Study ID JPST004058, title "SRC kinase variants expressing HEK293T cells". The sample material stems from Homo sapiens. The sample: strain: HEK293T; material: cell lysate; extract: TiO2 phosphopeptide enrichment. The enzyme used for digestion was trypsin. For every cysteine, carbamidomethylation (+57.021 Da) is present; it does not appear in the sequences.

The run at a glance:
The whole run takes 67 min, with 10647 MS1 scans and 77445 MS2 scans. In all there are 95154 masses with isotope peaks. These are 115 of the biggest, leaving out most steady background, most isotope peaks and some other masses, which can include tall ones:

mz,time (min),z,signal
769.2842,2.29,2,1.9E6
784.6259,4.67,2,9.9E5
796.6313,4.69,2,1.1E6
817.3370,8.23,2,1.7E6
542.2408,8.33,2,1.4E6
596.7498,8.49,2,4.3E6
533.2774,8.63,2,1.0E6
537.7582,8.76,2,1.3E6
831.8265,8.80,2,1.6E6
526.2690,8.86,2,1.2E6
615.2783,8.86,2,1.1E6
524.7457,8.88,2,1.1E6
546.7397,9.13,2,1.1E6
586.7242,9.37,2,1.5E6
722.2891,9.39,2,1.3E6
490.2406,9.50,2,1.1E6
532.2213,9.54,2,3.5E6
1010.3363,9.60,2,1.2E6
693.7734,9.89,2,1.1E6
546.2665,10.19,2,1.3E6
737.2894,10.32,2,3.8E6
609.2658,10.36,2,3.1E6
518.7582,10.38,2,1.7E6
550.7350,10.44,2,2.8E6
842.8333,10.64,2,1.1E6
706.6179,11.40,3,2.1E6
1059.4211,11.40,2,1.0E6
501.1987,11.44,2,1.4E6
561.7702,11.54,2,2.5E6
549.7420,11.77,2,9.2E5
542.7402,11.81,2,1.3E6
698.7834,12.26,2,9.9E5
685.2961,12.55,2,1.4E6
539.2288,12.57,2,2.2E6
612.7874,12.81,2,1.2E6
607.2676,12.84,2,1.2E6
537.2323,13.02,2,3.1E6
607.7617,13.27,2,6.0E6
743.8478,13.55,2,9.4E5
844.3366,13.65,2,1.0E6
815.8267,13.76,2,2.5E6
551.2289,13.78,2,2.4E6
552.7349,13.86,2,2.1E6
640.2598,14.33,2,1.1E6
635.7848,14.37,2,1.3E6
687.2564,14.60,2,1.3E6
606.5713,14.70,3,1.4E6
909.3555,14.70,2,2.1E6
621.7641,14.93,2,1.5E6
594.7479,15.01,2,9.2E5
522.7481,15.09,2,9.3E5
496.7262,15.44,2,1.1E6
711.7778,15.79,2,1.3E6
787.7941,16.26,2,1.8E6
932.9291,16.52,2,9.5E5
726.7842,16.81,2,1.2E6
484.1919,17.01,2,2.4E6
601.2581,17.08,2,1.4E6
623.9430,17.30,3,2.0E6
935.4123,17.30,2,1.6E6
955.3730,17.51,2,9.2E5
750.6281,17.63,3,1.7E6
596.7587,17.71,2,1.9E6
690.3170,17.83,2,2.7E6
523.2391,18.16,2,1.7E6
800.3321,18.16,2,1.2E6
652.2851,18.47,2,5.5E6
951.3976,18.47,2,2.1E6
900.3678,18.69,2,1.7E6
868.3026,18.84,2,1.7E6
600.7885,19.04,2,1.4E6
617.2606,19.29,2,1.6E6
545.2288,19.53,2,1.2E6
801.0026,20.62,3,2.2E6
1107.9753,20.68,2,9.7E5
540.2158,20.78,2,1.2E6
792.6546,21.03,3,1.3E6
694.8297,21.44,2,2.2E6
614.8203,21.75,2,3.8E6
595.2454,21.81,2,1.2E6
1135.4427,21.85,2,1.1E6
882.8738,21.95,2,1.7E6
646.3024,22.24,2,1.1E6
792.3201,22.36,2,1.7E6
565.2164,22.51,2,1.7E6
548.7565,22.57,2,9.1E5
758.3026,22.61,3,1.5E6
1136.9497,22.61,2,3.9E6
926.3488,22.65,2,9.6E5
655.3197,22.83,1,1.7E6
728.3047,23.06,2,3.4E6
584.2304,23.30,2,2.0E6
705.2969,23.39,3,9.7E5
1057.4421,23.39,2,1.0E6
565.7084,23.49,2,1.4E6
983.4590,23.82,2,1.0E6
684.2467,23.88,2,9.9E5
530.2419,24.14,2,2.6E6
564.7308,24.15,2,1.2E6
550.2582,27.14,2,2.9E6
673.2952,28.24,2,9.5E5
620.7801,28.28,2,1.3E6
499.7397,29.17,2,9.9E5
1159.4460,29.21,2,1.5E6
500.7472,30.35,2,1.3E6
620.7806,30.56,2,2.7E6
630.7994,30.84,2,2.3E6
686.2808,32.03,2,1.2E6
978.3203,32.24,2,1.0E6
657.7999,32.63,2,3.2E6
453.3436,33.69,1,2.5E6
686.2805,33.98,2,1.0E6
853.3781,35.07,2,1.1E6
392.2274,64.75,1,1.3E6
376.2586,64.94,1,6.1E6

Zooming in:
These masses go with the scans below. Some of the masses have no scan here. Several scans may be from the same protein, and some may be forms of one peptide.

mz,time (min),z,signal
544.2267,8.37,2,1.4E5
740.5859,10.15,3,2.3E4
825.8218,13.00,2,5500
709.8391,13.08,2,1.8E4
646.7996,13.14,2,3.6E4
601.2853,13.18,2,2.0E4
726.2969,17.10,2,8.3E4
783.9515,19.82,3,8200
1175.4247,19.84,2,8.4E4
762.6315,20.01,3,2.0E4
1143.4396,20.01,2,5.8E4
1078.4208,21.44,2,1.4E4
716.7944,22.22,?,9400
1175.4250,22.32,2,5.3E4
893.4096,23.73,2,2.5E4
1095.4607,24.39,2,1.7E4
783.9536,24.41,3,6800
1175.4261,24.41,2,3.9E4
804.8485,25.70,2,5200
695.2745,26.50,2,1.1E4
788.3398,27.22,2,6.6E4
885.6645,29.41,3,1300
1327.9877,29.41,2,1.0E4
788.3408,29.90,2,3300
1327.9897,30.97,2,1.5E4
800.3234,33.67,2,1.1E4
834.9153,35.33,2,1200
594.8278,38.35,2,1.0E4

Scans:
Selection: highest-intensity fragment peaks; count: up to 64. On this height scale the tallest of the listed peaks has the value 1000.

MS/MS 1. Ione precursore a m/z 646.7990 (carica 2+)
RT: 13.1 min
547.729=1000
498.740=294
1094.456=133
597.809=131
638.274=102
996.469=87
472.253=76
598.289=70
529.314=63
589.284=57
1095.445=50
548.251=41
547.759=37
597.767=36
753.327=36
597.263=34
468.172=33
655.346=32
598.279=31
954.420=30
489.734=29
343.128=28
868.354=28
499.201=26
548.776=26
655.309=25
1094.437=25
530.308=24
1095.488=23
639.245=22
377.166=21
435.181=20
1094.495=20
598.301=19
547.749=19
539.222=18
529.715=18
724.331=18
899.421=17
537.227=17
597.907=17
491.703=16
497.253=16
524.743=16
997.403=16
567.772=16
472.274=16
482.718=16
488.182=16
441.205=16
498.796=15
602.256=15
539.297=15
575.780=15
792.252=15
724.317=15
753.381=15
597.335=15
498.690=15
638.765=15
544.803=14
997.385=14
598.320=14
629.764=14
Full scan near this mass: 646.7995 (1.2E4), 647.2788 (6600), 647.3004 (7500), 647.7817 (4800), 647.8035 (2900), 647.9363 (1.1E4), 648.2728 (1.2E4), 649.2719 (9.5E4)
Annotation: y4 at 529.314; y6 +GS[Phospho] at 753.327; y6 2+ at 377.166; y7 +D at 868.354; y8 +E at 997.403; y8 2+ at 499.201; y9 +P at 1094.456; y9 2+ at 547.729; y10 2+ +V at 597.263; y6-H3PO4 at 655.346; y8-H3PO4 at 899.421; y9-H3PO4 at 996.469; y9-H3PO4 2+ at 498.740; y9-NH3 2+ at 539.222; p-H3PO4 2+ at 597.809; y10 2+ isotope at 597.767
What it could be:
#1 VVPEDGS[Phospho]PEKR [99%]
Source protein: A-kinase anchor protein 17A (AKAP17A, Q02040)

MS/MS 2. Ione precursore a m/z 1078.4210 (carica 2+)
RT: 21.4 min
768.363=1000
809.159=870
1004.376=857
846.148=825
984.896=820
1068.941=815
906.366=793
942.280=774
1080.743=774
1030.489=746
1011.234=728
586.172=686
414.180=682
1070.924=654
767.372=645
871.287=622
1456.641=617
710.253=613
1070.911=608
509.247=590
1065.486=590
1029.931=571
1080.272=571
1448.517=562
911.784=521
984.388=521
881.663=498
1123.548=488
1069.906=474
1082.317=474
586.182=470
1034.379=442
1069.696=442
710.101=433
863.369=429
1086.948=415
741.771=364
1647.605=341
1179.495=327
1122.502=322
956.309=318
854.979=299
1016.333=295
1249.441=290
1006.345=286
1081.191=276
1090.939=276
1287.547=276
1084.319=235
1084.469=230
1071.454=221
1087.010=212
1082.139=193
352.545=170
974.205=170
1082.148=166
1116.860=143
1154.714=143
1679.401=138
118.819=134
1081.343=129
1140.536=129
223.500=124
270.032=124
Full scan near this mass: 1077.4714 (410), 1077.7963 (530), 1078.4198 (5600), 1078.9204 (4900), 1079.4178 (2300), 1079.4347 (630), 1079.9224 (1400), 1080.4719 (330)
Annotation: y5 at 509.247; y13 at 1065.486; y14 +G at 1122.502; y17 +GNY at 1456.641; y22 2+ at 984.388; b5 at 586.172; b9 at 871.287; b19 at 1647.605; y23-NH3 2+ at 1004.376; b10-H2O at 1016.333; p-NH3 2+ at 1069.906; y22 2+ isotope at 984.896
What it could be:
#1 MGGPY[Phospho]GGGNYGPGGSGGSGGYGGR [80%]
#2 another sequence or form [20%]
Source protein: Heterogeneous nuclear ribonucleoproteins A2/B1 (HNRNPA2B1, P22626), if the peptide is right

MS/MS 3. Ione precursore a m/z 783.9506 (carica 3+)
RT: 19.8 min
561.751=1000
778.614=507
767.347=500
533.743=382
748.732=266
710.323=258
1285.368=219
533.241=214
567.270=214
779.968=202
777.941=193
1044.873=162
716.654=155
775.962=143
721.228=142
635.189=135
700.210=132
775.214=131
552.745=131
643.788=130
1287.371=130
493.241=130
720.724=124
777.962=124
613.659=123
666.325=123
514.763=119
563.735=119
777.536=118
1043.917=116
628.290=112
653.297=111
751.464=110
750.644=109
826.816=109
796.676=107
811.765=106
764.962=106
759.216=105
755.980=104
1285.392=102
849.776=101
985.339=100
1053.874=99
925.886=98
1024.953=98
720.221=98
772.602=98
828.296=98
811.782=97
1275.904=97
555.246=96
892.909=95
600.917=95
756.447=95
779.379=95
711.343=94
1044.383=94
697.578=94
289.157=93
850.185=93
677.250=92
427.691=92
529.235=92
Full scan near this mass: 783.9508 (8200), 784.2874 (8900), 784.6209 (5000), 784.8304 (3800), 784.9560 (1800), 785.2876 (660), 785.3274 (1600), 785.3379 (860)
Annotation: y3 +GGR at 289.157; y7 at 653.297; y8 +G at 710.323; y9 +G at 767.347; y10 2+ +S at 427.691; y13 2+ +PGG at 533.241; y14 2+ +G at 561.751; b6 at 700.210; b10 at 985.339; b12 +Y[Phospho]G at 1285.368; y14-H2O 2+ at 552.745; y23-NH3 2+ at 1044.383; p-H2O 3+ at 777.941
What it could be:
#1 NMGGPY[Phospho]GGGNY[Phospho]GPGGSGGSGGYGGR [90%]
Source protein: Heterogeneous nuclear ribonucleoproteins A2/B1 (HNRNPA2B1, P22626)

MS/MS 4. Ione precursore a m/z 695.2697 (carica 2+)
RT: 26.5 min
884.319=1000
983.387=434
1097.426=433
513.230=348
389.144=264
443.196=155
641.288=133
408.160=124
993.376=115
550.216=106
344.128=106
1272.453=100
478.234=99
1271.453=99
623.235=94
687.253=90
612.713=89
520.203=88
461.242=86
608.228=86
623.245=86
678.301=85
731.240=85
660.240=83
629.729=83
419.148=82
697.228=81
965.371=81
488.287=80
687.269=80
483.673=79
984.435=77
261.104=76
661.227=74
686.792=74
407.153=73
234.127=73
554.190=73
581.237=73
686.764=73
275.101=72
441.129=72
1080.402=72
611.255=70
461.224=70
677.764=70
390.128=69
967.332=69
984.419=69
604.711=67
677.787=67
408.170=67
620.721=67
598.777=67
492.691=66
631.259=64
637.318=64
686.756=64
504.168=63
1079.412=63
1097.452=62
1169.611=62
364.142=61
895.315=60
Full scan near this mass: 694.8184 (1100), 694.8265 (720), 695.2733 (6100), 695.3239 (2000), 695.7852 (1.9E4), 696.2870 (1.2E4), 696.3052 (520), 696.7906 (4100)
Annotation: y4 at 513.230; y5 +Q at 641.288; y6 +Y[Phospho] at 884.319; y7 +V at 983.387; y8 +N at 1097.426; b3 +EYN at 407.153; b9 2+ at 629.729; y7-H2O at 965.371; y8-H2O at 1079.412; y8-NH3 at 1080.402; b2-H2O at 275.101; b3-H2O at 389.144; b3-NH3 at 390.128; b5-H2O at 731.240; b9-H2O 2+ at 620.721; p-NH3 2+ at 686.756; p-NH3 2+ isotope at 687.253
What it could be:
#1 EYNVY[Phospho]QHDEL [99%]
Source protein: Peptidyl-prolyl cis-trans isomerase FKBP7 (FKBP7, Q9Y680)

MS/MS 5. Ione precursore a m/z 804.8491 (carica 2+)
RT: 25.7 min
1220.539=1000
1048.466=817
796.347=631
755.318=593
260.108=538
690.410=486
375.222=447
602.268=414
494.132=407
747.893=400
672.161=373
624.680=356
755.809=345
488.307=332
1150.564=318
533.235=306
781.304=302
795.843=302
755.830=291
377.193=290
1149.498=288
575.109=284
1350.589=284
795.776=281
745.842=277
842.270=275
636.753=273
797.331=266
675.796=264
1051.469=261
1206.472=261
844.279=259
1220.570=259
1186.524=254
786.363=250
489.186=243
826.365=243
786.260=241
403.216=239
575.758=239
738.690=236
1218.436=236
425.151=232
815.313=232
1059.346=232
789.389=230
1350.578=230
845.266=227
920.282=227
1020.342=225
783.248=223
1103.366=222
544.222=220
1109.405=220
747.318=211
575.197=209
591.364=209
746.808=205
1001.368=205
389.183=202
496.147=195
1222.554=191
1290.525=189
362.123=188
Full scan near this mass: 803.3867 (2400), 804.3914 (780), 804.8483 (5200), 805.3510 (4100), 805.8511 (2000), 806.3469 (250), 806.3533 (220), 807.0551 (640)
Annotation: y3 +VEK at 375.222; y4 +L at 488.307; y6 +TT at 690.410; y7 2+ +D at 403.216; y8 +Y[Phospho] at 1048.466; y9 +T at 1149.498; y10 +A at 1220.539; y12 2+ +CE at 755.318; b2 +VC at 260.108; b8 at 1020.342; y10-NH3 2+ at 602.268; y12-NH3 2+ at 746.808; b6-H2O at 786.260; b9-H2O at 1103.366; p-H2O 2+ at 795.843; p-NH3 2+ at 796.347
What it could be:
#1 VCEATY[Phospho]DTTLVEK [99%]
Source protein: Protein tyrosine phosphatase type IVA 1 (PTP4A1, Q93096)

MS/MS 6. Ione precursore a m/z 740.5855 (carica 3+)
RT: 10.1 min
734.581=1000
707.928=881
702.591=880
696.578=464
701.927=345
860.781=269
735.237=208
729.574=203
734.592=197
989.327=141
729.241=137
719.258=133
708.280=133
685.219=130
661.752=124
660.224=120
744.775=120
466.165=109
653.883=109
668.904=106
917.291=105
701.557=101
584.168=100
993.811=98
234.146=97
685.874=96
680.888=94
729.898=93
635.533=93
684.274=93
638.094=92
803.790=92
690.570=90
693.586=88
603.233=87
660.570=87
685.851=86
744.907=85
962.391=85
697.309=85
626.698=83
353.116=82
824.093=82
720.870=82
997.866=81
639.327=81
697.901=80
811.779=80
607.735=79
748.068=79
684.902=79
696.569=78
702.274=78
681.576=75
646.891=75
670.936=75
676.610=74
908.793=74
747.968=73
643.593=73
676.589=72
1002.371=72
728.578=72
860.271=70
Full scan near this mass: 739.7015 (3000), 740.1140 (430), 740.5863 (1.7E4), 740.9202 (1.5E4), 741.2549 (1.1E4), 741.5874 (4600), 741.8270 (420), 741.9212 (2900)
Annotation: y2 +SK at 234.146; y10 2+ at 661.752; y11 2+ +D at 719.258; y13 2+ +DS[Phospho] at 860.271; y14 2+ +N at 917.291; y16 2+ +GS at 989.327; y17 3+ +N at 697.901; b16 2+ at 993.811; y14-NH3 2+ at 908.793; p-H3PO4 3+ at 707.928; p-H2O 3+ at 734.581
What it could be:
#1 QNGSNDS[Phospho]DRY[Phospho]SDNEEDSK [60%]
#2 QNGS[Phospho]NDSDRY[Phospho]SDNEEDSK [20%]
#3 QNGSNDS[Phospho]DRYS[Phospho]DNEEDSK [5%]
#4 another sequence or form [15%]
Too few site-determining ions to place the modification firmly.
Source protein: Lamina-associated polypeptide 2, isoforms beta/gamma (TMPO, P42167)

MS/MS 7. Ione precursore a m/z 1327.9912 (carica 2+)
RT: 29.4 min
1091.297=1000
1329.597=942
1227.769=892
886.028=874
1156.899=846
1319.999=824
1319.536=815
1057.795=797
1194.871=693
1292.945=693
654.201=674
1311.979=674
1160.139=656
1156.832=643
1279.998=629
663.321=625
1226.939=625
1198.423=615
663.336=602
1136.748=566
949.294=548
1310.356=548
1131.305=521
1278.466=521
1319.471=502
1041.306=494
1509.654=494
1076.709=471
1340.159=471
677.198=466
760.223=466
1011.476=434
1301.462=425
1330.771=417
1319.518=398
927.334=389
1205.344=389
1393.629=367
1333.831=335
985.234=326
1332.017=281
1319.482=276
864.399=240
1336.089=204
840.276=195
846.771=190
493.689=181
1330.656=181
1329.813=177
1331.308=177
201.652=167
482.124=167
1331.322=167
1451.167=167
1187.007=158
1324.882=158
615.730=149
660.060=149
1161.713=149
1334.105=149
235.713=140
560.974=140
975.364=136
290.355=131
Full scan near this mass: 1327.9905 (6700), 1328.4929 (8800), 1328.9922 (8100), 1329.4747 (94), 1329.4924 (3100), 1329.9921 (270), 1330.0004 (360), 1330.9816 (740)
Annotation: y7 at 663.321; y10 +GGS at 864.399; y11 +F at 1011.476; y16 at 1393.629; b6 at 677.198; b9 +NGY[Phospho] at 1091.297; b11 +GG at 1205.344; b10-NH3 at 1131.305; p-NH3 2+ at 1319.471
What it could be:
#1 GFGDGY[Phospho]NGY[Phospho]GGGPGGGNFGGSPGYGGGR [90%]
Source protein: Heterogeneous nuclear ribonucleoproteins A2/B1 (HNRNPA2B1, P22626)

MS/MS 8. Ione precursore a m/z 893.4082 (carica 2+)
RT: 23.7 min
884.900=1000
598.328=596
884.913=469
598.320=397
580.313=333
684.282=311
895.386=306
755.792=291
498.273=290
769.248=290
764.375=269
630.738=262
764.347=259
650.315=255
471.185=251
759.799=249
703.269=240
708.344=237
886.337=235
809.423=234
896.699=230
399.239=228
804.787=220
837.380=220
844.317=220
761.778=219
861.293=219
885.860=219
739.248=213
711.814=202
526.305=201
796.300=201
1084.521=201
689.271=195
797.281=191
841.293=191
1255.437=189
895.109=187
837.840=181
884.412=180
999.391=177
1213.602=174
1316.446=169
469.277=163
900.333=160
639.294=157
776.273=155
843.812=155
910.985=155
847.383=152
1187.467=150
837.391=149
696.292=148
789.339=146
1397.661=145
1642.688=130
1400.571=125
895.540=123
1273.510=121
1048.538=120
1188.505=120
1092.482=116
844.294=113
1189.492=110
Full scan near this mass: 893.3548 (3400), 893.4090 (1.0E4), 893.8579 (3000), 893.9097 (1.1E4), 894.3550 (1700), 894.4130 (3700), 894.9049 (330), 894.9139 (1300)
Annotation: y11 at 1188.505; b6 at 598.320; b8 +PN at 809.423; y13-NH3 at 1400.571; b6-H2O at 580.313; b14-H2O at 1397.661; p-H2O 2+ at 884.412; p-NH3 2+ at 884.900
What it could be:
#1 LPSAQTPNGTDYVAS[Phospho]GK [30%]
#2 LPSAQTPNGTDY[Phospho]VASGK [15%]
#3 LPSAQTPNGT[Phospho]DYVASGK [10%]
#4 another sequence or form [45%]
Too few site-determining ions to place the modification firmly.
Source protein: Protein PRRC2C (PRRC2C, Q9Y520), if the peptide is right

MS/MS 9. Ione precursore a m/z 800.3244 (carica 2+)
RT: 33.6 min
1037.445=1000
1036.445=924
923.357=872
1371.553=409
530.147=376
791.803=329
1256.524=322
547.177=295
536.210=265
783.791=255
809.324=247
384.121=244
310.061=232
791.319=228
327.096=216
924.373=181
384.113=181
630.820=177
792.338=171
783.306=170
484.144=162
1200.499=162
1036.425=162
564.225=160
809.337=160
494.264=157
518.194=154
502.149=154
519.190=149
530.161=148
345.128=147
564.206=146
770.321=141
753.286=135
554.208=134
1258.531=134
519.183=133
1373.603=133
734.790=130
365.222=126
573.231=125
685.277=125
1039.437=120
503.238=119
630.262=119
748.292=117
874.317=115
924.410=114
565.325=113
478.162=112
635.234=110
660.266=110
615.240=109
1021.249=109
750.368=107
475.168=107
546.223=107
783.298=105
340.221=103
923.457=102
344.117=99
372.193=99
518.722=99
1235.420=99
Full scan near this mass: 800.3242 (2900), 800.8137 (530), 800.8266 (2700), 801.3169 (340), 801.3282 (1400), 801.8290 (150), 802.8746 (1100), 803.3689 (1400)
Annotation: y3 +FAK at 365.222; y4 +E at 494.264; y7 +DY[Phospho]A at 923.357; y8 +I at 1036.445; y8 2+ at 518.722; y10 +GY at 1256.524; y11 +D at 1371.553; b3 +NND at 344.117; b5 +GY at 564.206; b10 at 1235.420; y12-NH3 2+ at 734.790; b3-NH3 at 327.096; b4-NH3 at 384.113; b5-NH3 at 547.177; b6-NH3 at 660.266; a5 at 536.210; p-H2O 2+ at 791.319; p-NH3 2+ at 791.803; y8 isotope at 1037.445
What it could be:
#1 NNDGYIDY[Phospho]AEFAK [99%]
Source protein: Multiple coagulation factor deficiency protein 2 (MCFD2, Q8NI22)

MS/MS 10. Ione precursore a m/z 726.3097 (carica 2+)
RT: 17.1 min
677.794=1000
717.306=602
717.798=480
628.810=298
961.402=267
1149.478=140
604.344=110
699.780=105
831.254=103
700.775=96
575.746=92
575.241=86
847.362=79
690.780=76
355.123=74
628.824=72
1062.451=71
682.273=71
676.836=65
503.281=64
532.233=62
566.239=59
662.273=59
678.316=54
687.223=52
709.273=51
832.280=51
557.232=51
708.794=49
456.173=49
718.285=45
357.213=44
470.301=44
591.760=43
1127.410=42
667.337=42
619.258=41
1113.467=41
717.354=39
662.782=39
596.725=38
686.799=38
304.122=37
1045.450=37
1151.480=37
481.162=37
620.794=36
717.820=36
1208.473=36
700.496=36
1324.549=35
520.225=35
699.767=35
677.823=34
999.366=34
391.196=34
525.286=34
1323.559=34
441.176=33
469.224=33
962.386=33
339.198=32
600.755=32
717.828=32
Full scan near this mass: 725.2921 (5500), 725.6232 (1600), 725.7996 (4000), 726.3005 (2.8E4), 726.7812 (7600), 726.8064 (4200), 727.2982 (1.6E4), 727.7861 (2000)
Annotation: y4 at 503.281; y6 +Y[Phospho]T at 847.362; y7 +N at 961.402; y8 +T at 1062.451; y9 +S at 1149.478; y9 2+ at 575.241; y11 +SS at 1323.559; y11 2+ at 662.273; y9-H2O 2+ at 566.239; b7-NH3 at 831.254; p-H2O 2+ at 717.306; p-NH3 2+ at 717.798; y9 2+ isotope at 575.746
What it could be:
#1 QSSSTNY[Phospho]TNELK [99%]
Source protein: LIM domain and actin-binding protein 1 (LIMA1, Q9UHB6)

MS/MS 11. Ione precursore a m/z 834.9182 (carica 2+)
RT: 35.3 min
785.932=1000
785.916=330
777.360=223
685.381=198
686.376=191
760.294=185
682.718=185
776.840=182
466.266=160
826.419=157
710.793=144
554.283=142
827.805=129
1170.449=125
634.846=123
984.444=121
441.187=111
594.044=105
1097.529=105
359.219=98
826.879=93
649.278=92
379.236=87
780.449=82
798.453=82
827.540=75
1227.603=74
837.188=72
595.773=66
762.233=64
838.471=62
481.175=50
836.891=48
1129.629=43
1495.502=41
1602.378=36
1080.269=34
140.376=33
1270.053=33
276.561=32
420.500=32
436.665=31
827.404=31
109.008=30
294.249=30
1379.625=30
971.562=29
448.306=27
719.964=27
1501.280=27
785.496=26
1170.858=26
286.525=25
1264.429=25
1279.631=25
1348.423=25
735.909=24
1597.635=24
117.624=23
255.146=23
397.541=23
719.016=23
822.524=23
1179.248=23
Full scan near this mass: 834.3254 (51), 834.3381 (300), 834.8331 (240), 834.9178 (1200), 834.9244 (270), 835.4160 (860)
Annotation: y8 at 984.444; y9 +I at 1097.529; b6 at 685.381; b7 +I at 798.453; y4-H2O at 481.175; b5-H2O at 554.283; b7-H2O at 780.449; p-H3PO4 2+ at 785.932
What it could be:
#1 IDTIEIITDRQS[Phospho]GK [50%]
#2 IDTIEIIT[Phospho]DRQSGK [5%]
#3 another sequence or form [45%]
Too few site-determining ions to place the modification firmly.
Source protein: Heterogeneous nuclear ribonucleoproteins A2/B1 (HNRNPA2B1, P22626), if the peptide is right

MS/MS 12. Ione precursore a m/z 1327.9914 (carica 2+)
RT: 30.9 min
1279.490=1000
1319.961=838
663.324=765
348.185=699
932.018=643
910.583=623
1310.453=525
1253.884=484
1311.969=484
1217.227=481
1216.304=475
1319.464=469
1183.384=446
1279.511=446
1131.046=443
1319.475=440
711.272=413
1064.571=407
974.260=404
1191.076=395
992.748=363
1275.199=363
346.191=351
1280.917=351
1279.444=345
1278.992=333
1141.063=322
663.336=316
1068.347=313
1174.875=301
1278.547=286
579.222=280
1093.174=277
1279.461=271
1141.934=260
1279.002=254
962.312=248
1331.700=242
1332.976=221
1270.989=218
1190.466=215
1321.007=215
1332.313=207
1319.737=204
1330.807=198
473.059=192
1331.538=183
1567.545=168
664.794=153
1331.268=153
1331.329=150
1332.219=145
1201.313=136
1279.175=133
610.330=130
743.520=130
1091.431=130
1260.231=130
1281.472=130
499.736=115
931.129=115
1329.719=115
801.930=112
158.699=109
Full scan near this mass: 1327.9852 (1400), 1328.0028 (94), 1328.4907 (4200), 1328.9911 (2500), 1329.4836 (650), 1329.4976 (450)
Annotation: y7 at 663.324; y11 at 1091.431; b7 at 711.272; b10 +GY[Phospho]G at 1068.347; b13 +GGP at 1279.444; b6-H2O at 579.222; p-H3PO4 2+ at 1279.002; p-NH3 2+ at 1319.475
What it could be:
#1 GFGDGYNGY[Phospho]GGGPGGGNFGGS[Phospho]PGYGGGR [60%]
#2 another sequence or form [40%]
Source protein: Heterogeneous nuclear ribonucleoproteins A2/B1 (HNRNPA2B1, P22626), if the peptide is right

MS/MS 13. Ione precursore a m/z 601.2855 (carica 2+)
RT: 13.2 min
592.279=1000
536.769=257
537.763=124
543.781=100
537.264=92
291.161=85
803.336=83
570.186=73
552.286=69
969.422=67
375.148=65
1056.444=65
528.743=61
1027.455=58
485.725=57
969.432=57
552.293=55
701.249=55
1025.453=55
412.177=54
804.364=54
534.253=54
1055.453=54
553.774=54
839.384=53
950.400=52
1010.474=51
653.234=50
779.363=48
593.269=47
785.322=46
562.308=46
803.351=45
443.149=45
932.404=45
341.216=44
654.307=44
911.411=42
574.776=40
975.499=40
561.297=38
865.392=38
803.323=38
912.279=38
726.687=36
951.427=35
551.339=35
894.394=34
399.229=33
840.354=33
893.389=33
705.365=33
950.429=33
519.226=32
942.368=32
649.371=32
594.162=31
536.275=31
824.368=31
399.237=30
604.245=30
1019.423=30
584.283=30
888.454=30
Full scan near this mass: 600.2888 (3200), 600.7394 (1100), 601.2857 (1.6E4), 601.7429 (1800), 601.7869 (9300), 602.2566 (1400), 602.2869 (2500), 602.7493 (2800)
Annotation: y3 +GSK at 291.161; y7 at 803.336; y9 2+ +IR at 536.769; b3 +EIR at 399.237; b6 +PTY[Phospho] at 840.354; b7 +A at 911.411; b9 +GS at 1055.453; y7-H2O at 785.322; b6-NH3 2+ at 412.177; b7-H2O at 893.389; b8-H2O at 950.400; b9-H2O 2+ at 519.226; p-H3PO4 2+ at 552.293; p-H2O 2+ at 592.279; b7-H2O isotope at 894.394
What it could be:
#1 EIRPTY[Phospho]AGSK [95%]
Source protein: Cyclin-dependent kinase 2-associated protein 1 (CDK2AP1, O14519) (or a close relative)

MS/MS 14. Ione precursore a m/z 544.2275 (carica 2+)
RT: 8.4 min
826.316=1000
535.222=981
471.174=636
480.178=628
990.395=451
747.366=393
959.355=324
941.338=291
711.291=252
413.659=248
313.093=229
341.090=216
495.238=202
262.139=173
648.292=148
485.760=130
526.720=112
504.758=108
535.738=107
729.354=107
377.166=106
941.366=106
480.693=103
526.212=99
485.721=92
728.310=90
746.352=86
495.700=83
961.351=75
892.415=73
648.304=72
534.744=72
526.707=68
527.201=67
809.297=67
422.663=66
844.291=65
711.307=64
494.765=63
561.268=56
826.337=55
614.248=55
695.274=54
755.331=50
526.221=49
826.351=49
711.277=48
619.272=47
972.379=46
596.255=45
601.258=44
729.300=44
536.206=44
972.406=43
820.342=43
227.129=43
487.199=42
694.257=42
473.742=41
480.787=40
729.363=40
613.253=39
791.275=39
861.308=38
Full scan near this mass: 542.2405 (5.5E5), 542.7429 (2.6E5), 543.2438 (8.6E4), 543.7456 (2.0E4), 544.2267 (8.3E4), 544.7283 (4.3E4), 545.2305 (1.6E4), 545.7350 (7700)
Annotation: y2 +DK at 262.139; y3 +D at 377.166; y5 +RD at 648.292; y6 +V at 747.366; y7 +Y[Phospho] at 990.395; y7 2+ at 495.700; b2 +PY[Phospho] at 341.090; b4 +VR at 596.255; b5 +D at 711.291; b6 +D at 826.316; b6 2+ at 413.659; b7 +D at 941.338; b7 2+ at 471.174; y6-H2O at 729.354; y7-H2O at 972.379; b5-NH3 at 694.257; b6-NH3 at 809.297; a2 at 313.093; p-H3PO4 2+ at 495.238; p-H2O 2+ at 535.222
What it could be:
#1 PY[Phospho]VRDDDK [99%]
Source protein: Protein PRRC2C (PRRC2C, Q9Y520)

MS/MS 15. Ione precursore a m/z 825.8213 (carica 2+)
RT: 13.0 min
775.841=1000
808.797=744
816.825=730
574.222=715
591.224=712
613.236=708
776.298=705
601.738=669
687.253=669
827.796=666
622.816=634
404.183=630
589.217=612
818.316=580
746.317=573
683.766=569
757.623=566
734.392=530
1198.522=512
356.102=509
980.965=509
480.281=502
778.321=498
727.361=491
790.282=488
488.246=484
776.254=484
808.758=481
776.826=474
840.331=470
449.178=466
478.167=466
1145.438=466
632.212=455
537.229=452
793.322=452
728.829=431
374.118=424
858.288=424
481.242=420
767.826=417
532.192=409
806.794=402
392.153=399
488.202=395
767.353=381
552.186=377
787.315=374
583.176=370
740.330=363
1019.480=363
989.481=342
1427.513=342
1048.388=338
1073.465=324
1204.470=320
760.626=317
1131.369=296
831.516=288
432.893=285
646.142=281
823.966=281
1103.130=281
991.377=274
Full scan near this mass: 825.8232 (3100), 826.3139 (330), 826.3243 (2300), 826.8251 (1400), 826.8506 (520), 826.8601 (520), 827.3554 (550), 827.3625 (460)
Annotation: y4 at 532.192; y5 +G at 589.217; y8 +GSG at 790.282; y11 +GSG at 991.377; y12 +G at 1048.388; y13 +P at 1145.438; y14 2+ +G at 601.738; b5 at 449.178; b10-NH3 at 787.315; p-H3PO4 2+ at 776.826; p-H2O 2+ at 816.825
What it could be:
#1 GGGNYGPGGSGGSGGY[Phospho]GGR [80%]
#2 another sequence or form [20%]
Source protein: Heterogeneous nuclear ribonucleoproteins A2/B1 (HNRNPA2B1, P22626), if the peptide is right

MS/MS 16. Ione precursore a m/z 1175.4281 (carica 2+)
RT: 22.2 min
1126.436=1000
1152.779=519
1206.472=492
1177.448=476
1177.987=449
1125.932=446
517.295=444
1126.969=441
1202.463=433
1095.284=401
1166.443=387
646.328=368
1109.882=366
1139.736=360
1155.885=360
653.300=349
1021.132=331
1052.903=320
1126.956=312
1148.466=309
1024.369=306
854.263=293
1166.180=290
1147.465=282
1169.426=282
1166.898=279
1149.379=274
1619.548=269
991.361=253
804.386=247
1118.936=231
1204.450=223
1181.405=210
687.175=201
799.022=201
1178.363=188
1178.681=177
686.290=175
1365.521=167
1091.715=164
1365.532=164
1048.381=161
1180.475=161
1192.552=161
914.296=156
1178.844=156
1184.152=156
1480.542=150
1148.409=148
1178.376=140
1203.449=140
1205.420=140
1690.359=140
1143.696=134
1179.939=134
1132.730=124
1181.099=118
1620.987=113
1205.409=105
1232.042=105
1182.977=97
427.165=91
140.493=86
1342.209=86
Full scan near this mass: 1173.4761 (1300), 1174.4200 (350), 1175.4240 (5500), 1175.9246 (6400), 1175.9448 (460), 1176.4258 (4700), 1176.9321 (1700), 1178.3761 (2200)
Annotation: y11 at 991.361; y12 +G at 1048.381; y14 +GP at 1202.463; y15 +Y at 1365.521; y22 2+ at 1024.369; b12 at 1205.409; y24-NH3 2+ at 1109.882; b9-NH3 at 854.263; p-H3PO4 2+ at 1126.436; p-NH3 2+ at 1166.898
What it could be:
#1 NMGGPY[Phospho]GGGNYGPGGSGGSGGY[Phospho]GGR [80%]
#2 another sequence or form [20%]
Source protein: Heterogeneous nuclear ribonucleoproteins A2/B1 (HNRNPA2B1, P22626), if the peptide is right

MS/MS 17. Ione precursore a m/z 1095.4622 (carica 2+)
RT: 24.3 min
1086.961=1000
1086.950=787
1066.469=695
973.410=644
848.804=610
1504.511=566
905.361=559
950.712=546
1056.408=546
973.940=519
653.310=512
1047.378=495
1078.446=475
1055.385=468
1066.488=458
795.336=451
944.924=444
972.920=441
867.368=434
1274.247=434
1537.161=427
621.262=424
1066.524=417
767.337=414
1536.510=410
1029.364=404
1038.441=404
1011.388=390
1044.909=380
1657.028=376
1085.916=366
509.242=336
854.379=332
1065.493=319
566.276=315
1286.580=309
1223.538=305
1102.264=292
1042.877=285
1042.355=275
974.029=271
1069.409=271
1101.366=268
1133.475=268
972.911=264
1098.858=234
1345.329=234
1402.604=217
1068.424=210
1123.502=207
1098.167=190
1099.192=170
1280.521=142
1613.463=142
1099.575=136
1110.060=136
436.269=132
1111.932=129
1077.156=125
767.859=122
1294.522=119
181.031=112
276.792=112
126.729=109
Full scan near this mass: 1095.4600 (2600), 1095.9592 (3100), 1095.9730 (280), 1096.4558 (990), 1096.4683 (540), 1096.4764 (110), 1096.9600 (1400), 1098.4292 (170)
Annotation: y5 at 509.242; y6 +G at 566.276; y7 +S at 653.310; y9 +GG at 767.337; y10 +S at 854.379; y20 2+ at 867.368; y23 2+ +GGP at 972.911; y24 2+ +M at 1038.441; b10 at 905.361; b11 +Y at 1068.424; p-NH3 2+ at 1086.950
What it could be:
#1 NMGGPYGGGNYGPGGSGGSGGYGGR [90%]
Source protein: Heterogeneous nuclear ribonucleoproteins A2/B1 (HNRNPA2B1, P22626)

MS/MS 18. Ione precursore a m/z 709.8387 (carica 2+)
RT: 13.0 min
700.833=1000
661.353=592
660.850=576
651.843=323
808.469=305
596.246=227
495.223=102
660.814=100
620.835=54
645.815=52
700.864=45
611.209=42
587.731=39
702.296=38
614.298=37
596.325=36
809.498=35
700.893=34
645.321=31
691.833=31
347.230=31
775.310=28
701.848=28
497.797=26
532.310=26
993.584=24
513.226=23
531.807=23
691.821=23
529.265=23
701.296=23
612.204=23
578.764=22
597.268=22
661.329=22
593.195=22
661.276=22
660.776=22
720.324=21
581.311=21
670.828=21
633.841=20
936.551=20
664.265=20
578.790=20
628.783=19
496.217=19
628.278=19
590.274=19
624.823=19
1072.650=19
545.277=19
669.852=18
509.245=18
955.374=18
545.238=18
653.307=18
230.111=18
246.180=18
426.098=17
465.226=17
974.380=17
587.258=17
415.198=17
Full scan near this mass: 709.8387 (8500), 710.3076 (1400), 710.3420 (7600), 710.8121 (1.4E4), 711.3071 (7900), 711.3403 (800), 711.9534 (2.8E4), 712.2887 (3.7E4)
Annotation: y2 +VK at 246.180; y3 +T at 347.230; y8 at 808.469; y9 +K at 936.551; y10 +G at 993.584; y12 2+ +ES[Phospho] at 645.321; b3 +EES[Phospho] at 426.098; b5 +GK at 611.209; b11 2+ at 587.258; y11-H3PO4 2+ at 531.807; y12-H3PO4 2+ at 596.325; b5-H3PO4 at 513.226; b5-H2O at 593.195; b9-H2O at 955.374; b12-NH3 2+ at 628.278; p-H3PO4 2+ at 660.850; p-H2O 2+ at 700.833; y11-H3PO4 2+ isotope at 532.310; b12-NH3 2+ isotope at 628.783; p-H3PO4 2+ isotope at 661.353
What it could be:
#1 EES[Phospho]GKPGAHVTVK [99%]
Source protein: Heterogeneous nuclear ribonucleoproteins A2/B1 (HNRNPA2B1, P22626)

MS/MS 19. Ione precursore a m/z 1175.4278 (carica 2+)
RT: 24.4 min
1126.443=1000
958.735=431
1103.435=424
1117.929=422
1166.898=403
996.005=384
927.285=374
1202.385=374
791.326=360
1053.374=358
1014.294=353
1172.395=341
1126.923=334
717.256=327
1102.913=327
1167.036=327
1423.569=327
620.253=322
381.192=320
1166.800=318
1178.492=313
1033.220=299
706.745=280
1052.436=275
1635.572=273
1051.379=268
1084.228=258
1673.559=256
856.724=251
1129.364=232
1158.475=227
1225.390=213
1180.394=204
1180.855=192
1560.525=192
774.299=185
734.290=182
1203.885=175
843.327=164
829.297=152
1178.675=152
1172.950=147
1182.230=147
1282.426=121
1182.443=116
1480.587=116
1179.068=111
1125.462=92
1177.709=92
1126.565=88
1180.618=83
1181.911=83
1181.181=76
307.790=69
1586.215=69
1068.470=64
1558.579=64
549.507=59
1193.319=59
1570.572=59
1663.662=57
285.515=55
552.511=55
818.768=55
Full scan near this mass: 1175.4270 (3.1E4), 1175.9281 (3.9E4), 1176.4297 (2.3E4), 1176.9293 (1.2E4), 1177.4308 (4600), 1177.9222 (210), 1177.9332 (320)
Annotation: y9 at 927.285; y10 +S at 1014.294; y13 +PGG at 1225.390; y14 +G at 1282.426; y18 at 1673.559; b6 at 620.253; b8 +GG at 734.290; b9 +G at 791.326; b12 +NYG at 1125.462; b16 at 1423.569; b17 +G at 1480.587; y9-H3PO4 at 829.297; b8-NH3 at 717.256; b9-NH3 at 774.299; b11-NH3 at 1051.379; b20-H3PO4 at 1663.662; p-H3PO4 2+ at 1126.443; p-NH3 2+ at 1166.898
What it could be:
#1 NMGGPYGGGNYGPGGSGGS[Phospho]GGY[Phospho]GGR [90%]
Source protein: Heterogeneous nuclear ribonucleoproteins A2/B1 (HNRNPA2B1, P22626)

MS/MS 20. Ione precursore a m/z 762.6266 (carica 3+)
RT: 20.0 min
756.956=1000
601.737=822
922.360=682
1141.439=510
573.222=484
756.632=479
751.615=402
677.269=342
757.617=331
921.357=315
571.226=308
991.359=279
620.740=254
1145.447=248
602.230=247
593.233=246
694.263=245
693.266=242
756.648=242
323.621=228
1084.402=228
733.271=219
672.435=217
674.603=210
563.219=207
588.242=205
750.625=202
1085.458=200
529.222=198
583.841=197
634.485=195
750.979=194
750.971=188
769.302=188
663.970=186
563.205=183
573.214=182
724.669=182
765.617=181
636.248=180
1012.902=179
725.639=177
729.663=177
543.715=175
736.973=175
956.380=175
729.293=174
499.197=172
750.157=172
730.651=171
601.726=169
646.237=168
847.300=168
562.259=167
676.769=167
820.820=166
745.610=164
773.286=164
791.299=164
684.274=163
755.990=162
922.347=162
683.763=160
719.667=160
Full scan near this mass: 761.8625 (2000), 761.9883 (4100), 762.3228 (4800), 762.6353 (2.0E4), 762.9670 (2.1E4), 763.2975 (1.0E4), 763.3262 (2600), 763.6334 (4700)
Annotation: y6 at 646.237; y6 2+ at 323.621; y7 +S at 733.271; y9 +GG at 847.300; y11 +GS at 991.359; y13 +PG at 1145.447; y13 2+ at 573.222; y14 2+ +G at 601.737; y23 2+ at 1012.902; b6 at 636.248; b7 +G at 693.266; b10 +GGN at 921.357; b11 +Y at 1084.402; b12 +G at 1141.439; p-H2O 3+ at 756.632; p-NH3 3+ at 756.956
What it could be:
#1 NM[Oxidation]GGPYGGGNYGPGGSGGSGGY[Phospho]GGR [90%]
Source protein: Heterogeneous nuclear ribonucleoproteins A2/B1 (HNRNPA2B1, P22626)

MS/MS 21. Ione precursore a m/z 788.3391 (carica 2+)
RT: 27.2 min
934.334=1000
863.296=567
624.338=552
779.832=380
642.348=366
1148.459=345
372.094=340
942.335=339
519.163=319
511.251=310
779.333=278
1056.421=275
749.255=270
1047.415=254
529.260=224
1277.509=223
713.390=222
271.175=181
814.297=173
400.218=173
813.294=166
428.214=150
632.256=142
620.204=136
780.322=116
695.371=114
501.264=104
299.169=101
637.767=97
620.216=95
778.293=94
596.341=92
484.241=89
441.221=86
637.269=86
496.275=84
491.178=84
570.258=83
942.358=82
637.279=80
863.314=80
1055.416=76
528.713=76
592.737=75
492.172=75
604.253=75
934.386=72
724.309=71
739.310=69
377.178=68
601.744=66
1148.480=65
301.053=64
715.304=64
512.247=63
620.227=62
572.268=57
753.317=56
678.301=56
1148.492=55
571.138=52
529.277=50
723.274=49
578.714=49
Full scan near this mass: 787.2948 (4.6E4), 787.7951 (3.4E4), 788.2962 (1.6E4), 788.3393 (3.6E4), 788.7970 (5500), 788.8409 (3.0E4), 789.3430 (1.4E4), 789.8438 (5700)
Annotation: y3 +SDR at 377.178; y4 +Y[Phospho] at 620.204; y5 +E at 749.255; y6 +N at 863.296; y7 +A at 934.334; y8 +I at 1047.415; y9 +T at 1148.459; y10 +E at 1277.509; y12 2+ +GI at 724.309; b4 at 299.169; b5 +E at 428.214; b6 +T at 529.260; b7 +I at 642.348; b8 +A at 713.390; y12-H2O 2+ at 715.304; b6-H2O at 511.251; b7-H2O at 624.338; b8-H2O at 695.371; a4 at 271.175; a5 at 400.218; a6 at 501.264; p-H2O 2+ at 779.333; p-NH3 2+ at 779.832
What it could be:
#1 AGGIETIANEY[Phospho]SDR [99%]
Source protein: Heat shock 70 kDa protein 4 (HSPA4, P34932)

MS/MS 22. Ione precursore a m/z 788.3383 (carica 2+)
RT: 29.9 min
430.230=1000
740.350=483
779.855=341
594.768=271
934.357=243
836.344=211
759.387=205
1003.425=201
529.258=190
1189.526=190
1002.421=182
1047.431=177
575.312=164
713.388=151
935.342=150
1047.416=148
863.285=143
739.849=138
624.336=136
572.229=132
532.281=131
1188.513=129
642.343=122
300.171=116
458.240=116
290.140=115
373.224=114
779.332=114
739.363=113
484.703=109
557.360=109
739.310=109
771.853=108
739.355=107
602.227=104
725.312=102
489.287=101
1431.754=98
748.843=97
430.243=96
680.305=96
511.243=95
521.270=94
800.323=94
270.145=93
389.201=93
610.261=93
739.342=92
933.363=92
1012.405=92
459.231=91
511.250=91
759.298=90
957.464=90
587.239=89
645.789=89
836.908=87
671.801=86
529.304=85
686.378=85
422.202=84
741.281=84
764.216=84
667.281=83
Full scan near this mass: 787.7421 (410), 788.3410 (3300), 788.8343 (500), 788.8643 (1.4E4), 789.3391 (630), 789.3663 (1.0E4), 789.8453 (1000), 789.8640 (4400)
Same precursor as scan 21, but 3 min later. A modification may sit on another residue here, which would move the fragments between the two sites. The peaks in common include that scan's b6, b7, b8, y6 and y8.
Annotation: y6 at 863.285; y8 +IA at 1047.416; b6 at 529.258; b7 +I at 642.343; b8 +A at 713.388; y7-H3PO4 at 836.344; b6-H2O at 511.250; b7-H2O at 624.336; p-H3PO4 2+ at 739.355; p-H2O 2+ at 779.332
What it could be:
#1 AGGIETIANEYS[Phospho]DR [55%]
#2 AGGIETIANEY[Phospho]SDR [5%]
#3 another sequence or form [40%]
Too few site-determining ions to place the modification firmly.
Source protein: Heat shock 70 kDa protein 4 (HSPA4, P34932), if the peptide is right

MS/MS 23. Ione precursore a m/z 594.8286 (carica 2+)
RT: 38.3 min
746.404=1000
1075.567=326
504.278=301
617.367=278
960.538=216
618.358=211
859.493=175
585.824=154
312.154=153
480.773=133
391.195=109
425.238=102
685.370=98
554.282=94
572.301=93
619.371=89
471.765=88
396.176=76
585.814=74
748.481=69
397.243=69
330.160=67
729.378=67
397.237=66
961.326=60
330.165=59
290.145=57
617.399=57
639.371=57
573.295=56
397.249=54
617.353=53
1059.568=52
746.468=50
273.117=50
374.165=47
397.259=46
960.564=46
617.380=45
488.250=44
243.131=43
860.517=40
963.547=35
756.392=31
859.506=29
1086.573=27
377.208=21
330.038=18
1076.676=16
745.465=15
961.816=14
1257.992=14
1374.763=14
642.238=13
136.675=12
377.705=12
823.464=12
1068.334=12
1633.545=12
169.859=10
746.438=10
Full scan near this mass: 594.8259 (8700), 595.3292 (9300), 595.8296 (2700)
Annotation: y2 +DR at 290.145; y3 +T at 391.195; y4 +I at 504.278; y5 +I at 617.367; y6 +E at 746.404; y7 +I at 859.493; y8 +T at 960.538; y8 2+ at 480.773; y9 +D at 1075.567; b3 +IDT at 330.165; b5 +IE at 572.301; b6 +I at 685.370; y2-NH3 at 273.117; y3-NH3 at 374.165; y6-NH3 at 729.378; y8-H2O 2+ at 471.765; b3-H2O at 312.154; b4-H2O at 425.238; b5-H2O at 554.282; p-H2O 2+ at 585.824
What it could be:
#1 IDTIEIITDR [99%]
Source protein: Heterogeneous nuclear ribonucleoproteins A2/B1 (HNRNPA2B1, P22626)

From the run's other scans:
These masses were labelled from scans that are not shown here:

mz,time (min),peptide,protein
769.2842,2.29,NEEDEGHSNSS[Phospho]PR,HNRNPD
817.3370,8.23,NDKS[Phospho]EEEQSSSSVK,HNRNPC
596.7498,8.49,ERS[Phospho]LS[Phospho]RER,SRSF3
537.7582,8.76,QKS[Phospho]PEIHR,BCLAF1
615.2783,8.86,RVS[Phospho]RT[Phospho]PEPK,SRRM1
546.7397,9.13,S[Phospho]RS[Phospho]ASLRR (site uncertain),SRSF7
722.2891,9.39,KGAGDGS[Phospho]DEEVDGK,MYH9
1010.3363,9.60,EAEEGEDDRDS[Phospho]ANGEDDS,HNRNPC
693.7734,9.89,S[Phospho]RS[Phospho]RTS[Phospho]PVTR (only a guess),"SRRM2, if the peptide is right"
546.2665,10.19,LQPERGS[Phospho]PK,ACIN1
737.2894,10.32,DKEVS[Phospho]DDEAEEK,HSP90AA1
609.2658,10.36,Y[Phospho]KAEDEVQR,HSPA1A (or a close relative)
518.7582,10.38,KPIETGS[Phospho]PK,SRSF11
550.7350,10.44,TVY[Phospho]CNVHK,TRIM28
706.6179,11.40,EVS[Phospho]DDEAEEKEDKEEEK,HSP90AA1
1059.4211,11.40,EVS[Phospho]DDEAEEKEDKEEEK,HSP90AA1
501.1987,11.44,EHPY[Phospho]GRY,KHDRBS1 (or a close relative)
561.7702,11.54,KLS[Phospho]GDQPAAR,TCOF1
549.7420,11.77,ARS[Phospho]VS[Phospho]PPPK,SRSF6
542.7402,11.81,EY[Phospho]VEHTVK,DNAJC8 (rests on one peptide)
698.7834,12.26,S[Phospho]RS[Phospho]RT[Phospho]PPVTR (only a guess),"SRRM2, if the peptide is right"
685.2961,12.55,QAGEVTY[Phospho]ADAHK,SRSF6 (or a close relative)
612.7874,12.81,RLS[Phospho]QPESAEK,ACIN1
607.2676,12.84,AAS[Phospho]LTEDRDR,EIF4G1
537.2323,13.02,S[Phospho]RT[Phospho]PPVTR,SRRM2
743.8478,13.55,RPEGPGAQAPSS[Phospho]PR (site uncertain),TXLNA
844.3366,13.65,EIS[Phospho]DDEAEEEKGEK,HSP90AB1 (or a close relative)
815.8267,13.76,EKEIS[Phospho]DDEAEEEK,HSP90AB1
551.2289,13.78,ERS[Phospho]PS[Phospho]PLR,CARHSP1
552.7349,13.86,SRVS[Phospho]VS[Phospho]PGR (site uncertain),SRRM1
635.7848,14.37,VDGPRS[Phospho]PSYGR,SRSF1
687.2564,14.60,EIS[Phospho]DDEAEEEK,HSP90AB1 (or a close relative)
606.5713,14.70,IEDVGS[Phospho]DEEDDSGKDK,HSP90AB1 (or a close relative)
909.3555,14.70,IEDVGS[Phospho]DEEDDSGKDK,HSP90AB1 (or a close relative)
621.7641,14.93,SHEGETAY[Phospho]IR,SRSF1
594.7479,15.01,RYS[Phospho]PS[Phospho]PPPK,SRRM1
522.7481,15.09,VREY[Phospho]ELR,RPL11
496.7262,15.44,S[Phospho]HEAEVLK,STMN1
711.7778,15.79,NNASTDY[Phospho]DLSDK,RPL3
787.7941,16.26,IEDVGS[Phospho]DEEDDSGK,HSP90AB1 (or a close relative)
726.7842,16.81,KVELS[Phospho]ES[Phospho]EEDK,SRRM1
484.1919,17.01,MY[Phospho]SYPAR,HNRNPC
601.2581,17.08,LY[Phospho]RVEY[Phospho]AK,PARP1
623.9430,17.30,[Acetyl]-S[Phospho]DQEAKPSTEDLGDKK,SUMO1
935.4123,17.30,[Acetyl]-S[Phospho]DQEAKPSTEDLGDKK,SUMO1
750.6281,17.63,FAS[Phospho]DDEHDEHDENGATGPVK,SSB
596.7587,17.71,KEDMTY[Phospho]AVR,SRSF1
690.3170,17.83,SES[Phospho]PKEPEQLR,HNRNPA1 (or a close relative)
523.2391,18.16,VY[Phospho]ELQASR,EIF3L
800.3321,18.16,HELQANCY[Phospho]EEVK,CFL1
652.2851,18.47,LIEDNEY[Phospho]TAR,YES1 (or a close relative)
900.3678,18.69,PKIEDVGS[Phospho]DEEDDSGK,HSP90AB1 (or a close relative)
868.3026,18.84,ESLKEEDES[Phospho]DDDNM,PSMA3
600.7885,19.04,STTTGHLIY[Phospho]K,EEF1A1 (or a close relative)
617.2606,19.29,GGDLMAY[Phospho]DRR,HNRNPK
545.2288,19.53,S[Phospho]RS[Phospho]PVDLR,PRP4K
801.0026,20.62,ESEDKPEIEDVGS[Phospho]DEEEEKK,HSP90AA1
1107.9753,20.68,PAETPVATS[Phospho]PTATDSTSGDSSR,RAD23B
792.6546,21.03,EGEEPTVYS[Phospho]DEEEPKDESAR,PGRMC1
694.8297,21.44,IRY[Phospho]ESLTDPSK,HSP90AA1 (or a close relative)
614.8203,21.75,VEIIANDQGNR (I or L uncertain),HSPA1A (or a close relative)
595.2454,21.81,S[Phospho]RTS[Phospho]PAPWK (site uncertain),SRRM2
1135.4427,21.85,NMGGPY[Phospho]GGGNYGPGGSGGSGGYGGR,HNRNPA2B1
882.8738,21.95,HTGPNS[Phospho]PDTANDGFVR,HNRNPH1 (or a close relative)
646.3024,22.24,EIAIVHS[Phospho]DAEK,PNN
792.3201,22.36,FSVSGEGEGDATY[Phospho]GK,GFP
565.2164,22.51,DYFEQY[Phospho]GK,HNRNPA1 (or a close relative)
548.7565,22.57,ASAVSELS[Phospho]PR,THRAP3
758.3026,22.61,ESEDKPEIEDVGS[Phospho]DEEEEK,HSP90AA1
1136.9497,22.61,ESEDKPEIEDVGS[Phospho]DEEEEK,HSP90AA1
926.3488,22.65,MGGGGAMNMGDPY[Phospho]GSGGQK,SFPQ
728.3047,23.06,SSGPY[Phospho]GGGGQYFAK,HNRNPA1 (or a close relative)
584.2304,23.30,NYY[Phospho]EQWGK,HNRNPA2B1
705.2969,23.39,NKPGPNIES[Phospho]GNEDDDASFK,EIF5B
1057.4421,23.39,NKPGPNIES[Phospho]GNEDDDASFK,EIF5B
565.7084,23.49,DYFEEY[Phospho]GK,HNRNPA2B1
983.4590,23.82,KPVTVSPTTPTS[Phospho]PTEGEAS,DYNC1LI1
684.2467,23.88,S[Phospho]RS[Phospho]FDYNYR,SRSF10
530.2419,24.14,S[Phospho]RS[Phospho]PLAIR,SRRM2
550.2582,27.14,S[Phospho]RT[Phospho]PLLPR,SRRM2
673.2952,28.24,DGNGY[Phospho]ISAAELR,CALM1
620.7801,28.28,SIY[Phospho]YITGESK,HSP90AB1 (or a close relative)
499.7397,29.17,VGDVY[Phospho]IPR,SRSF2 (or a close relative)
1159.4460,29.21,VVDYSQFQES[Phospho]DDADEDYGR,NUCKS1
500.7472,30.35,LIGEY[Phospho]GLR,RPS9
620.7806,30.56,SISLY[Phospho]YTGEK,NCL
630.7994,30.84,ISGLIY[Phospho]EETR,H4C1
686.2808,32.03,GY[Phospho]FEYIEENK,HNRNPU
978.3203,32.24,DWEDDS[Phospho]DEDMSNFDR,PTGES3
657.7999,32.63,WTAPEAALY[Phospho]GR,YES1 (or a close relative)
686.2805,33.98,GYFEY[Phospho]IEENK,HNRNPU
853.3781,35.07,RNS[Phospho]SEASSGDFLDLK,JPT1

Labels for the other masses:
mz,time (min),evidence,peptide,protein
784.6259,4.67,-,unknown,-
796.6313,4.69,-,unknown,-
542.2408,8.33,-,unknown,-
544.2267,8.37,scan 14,PY[Phospho]VRDDDK,PRRC2C
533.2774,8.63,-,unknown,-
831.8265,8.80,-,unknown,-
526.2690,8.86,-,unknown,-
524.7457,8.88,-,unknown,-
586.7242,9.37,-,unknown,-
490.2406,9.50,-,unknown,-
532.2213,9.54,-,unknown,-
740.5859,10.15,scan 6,QNGSNDS[Phospho]DRY[Phospho]SDNEEDSK (site uncertain),TMPO
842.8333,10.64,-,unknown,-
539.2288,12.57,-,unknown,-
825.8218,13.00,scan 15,GGGNYGPGGSGGSGGY[Phospho]GGR (uncertain),"HNRNPA2B1, if the peptide is right"
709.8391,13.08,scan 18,EES[Phospho]GKPGAHVTVK,HNRNPA2B1
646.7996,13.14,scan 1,VVPEDGS[Phospho]PEKR,AKAP17A
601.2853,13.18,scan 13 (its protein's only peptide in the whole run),EIRPTY[Phospho]AGSK,CDK2AP1 (or a close relative) (rests on one peptide)
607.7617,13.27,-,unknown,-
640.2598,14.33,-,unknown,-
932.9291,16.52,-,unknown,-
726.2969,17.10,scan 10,QSSSTNY[Phospho]TNELK,LIMA1
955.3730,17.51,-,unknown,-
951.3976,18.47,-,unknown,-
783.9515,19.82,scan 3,NMGGPY[Phospho]GGGNY[Phospho]GPGGSGGSGGYGGR,HNRNPA2B1
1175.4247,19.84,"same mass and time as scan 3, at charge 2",NMGGPY[Phospho]GGGNY[Phospho]GPGGSGGSGGYGGR,HNRNPA2B1
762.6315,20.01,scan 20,NM[Oxidation]GGPYGGGNYGPGGSGGSGGY[Phospho]GGR,HNRNPA2B1
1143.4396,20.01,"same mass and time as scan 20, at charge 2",NM[Oxidation]GGPYGGGNYGPGGSGGSGGY[Phospho]GGR,HNRNPA2B1
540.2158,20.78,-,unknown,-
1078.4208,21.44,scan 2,MGGPY[Phospho]GGGNYGPGGSGGSGGYGGR (uncertain),"HNRNPA2B1, if the peptide is right"
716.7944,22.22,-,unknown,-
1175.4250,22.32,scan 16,NMGGPY[Phospho]GGGNYGPGGSGGSGGY[Phospho]GGR (uncertain),"HNRNPA2B1, if the peptide is right"
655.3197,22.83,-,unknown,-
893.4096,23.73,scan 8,LPSAQTPNGTDYVAS[Phospho]GK (only a guess),"PRRC2C, if the peptide is right"
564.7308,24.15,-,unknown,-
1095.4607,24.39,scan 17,NMGGPYGGGNYGPGGSGGSGGYGGR,HNRNPA2B1
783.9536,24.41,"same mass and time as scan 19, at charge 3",NMGGPYGGGNYGPGGSGGS[Phospho]GGY[Phospho]GGR,HNRNPA2B1
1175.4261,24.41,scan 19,NMGGPYGGGNYGPGGSGGS[Phospho]GGY[Phospho]GGR,HNRNPA2B1
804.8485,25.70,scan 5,VCEATY[Phospho]DTTLVEK,PTP4A1
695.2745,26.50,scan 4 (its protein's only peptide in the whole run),EYNVY[Phospho]QHDEL,FKBP7 (rests on one peptide)
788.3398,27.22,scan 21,AGGIETIANEY[Phospho]SDR,HSPA4
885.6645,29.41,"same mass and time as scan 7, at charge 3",GFGDGY[Phospho]NGY[Phospho]GGGPGGGNFGGSPGYGGGR,HNRNPA2B1
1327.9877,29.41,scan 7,GFGDGY[Phospho]NGY[Phospho]GGGPGGGNFGGSPGYGGGR,HNRNPA2B1
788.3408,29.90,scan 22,AGGIETIANEYS[Phospho]DR (uncertain),"HSPA4, if the peptide is right"
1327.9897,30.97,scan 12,GFGDGYNGY[Phospho]GGGPGGGNFGGS[Phospho]PGYGGGR (uncertain),"HNRNPA2B1, if the peptide is right"
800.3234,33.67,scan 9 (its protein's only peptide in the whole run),NNDGYIDY[Phospho]AEFAK,MCFD2 (rests on one peptide)
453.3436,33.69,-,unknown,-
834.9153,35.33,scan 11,IDTIEIITDRQS[Phospho]GK (uncertain),"HNRNPA2B1, if the peptide is right"
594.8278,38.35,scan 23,IDTIEIITDR,HNRNPA2B1
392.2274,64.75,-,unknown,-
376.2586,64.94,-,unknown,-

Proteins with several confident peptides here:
- Scans 3, 7, 17, 18, 19, 20 and 23: 4 peptides of Heterogeneous nuclear ribonucleoproteins A2/B1 (HNRNPA2B1, P22626). These scans cover residues 100-112, 138-147, 239-266 and 326-350 of its 353 residues. Scans 2, 11, 12, 15 and 16 may belong here too.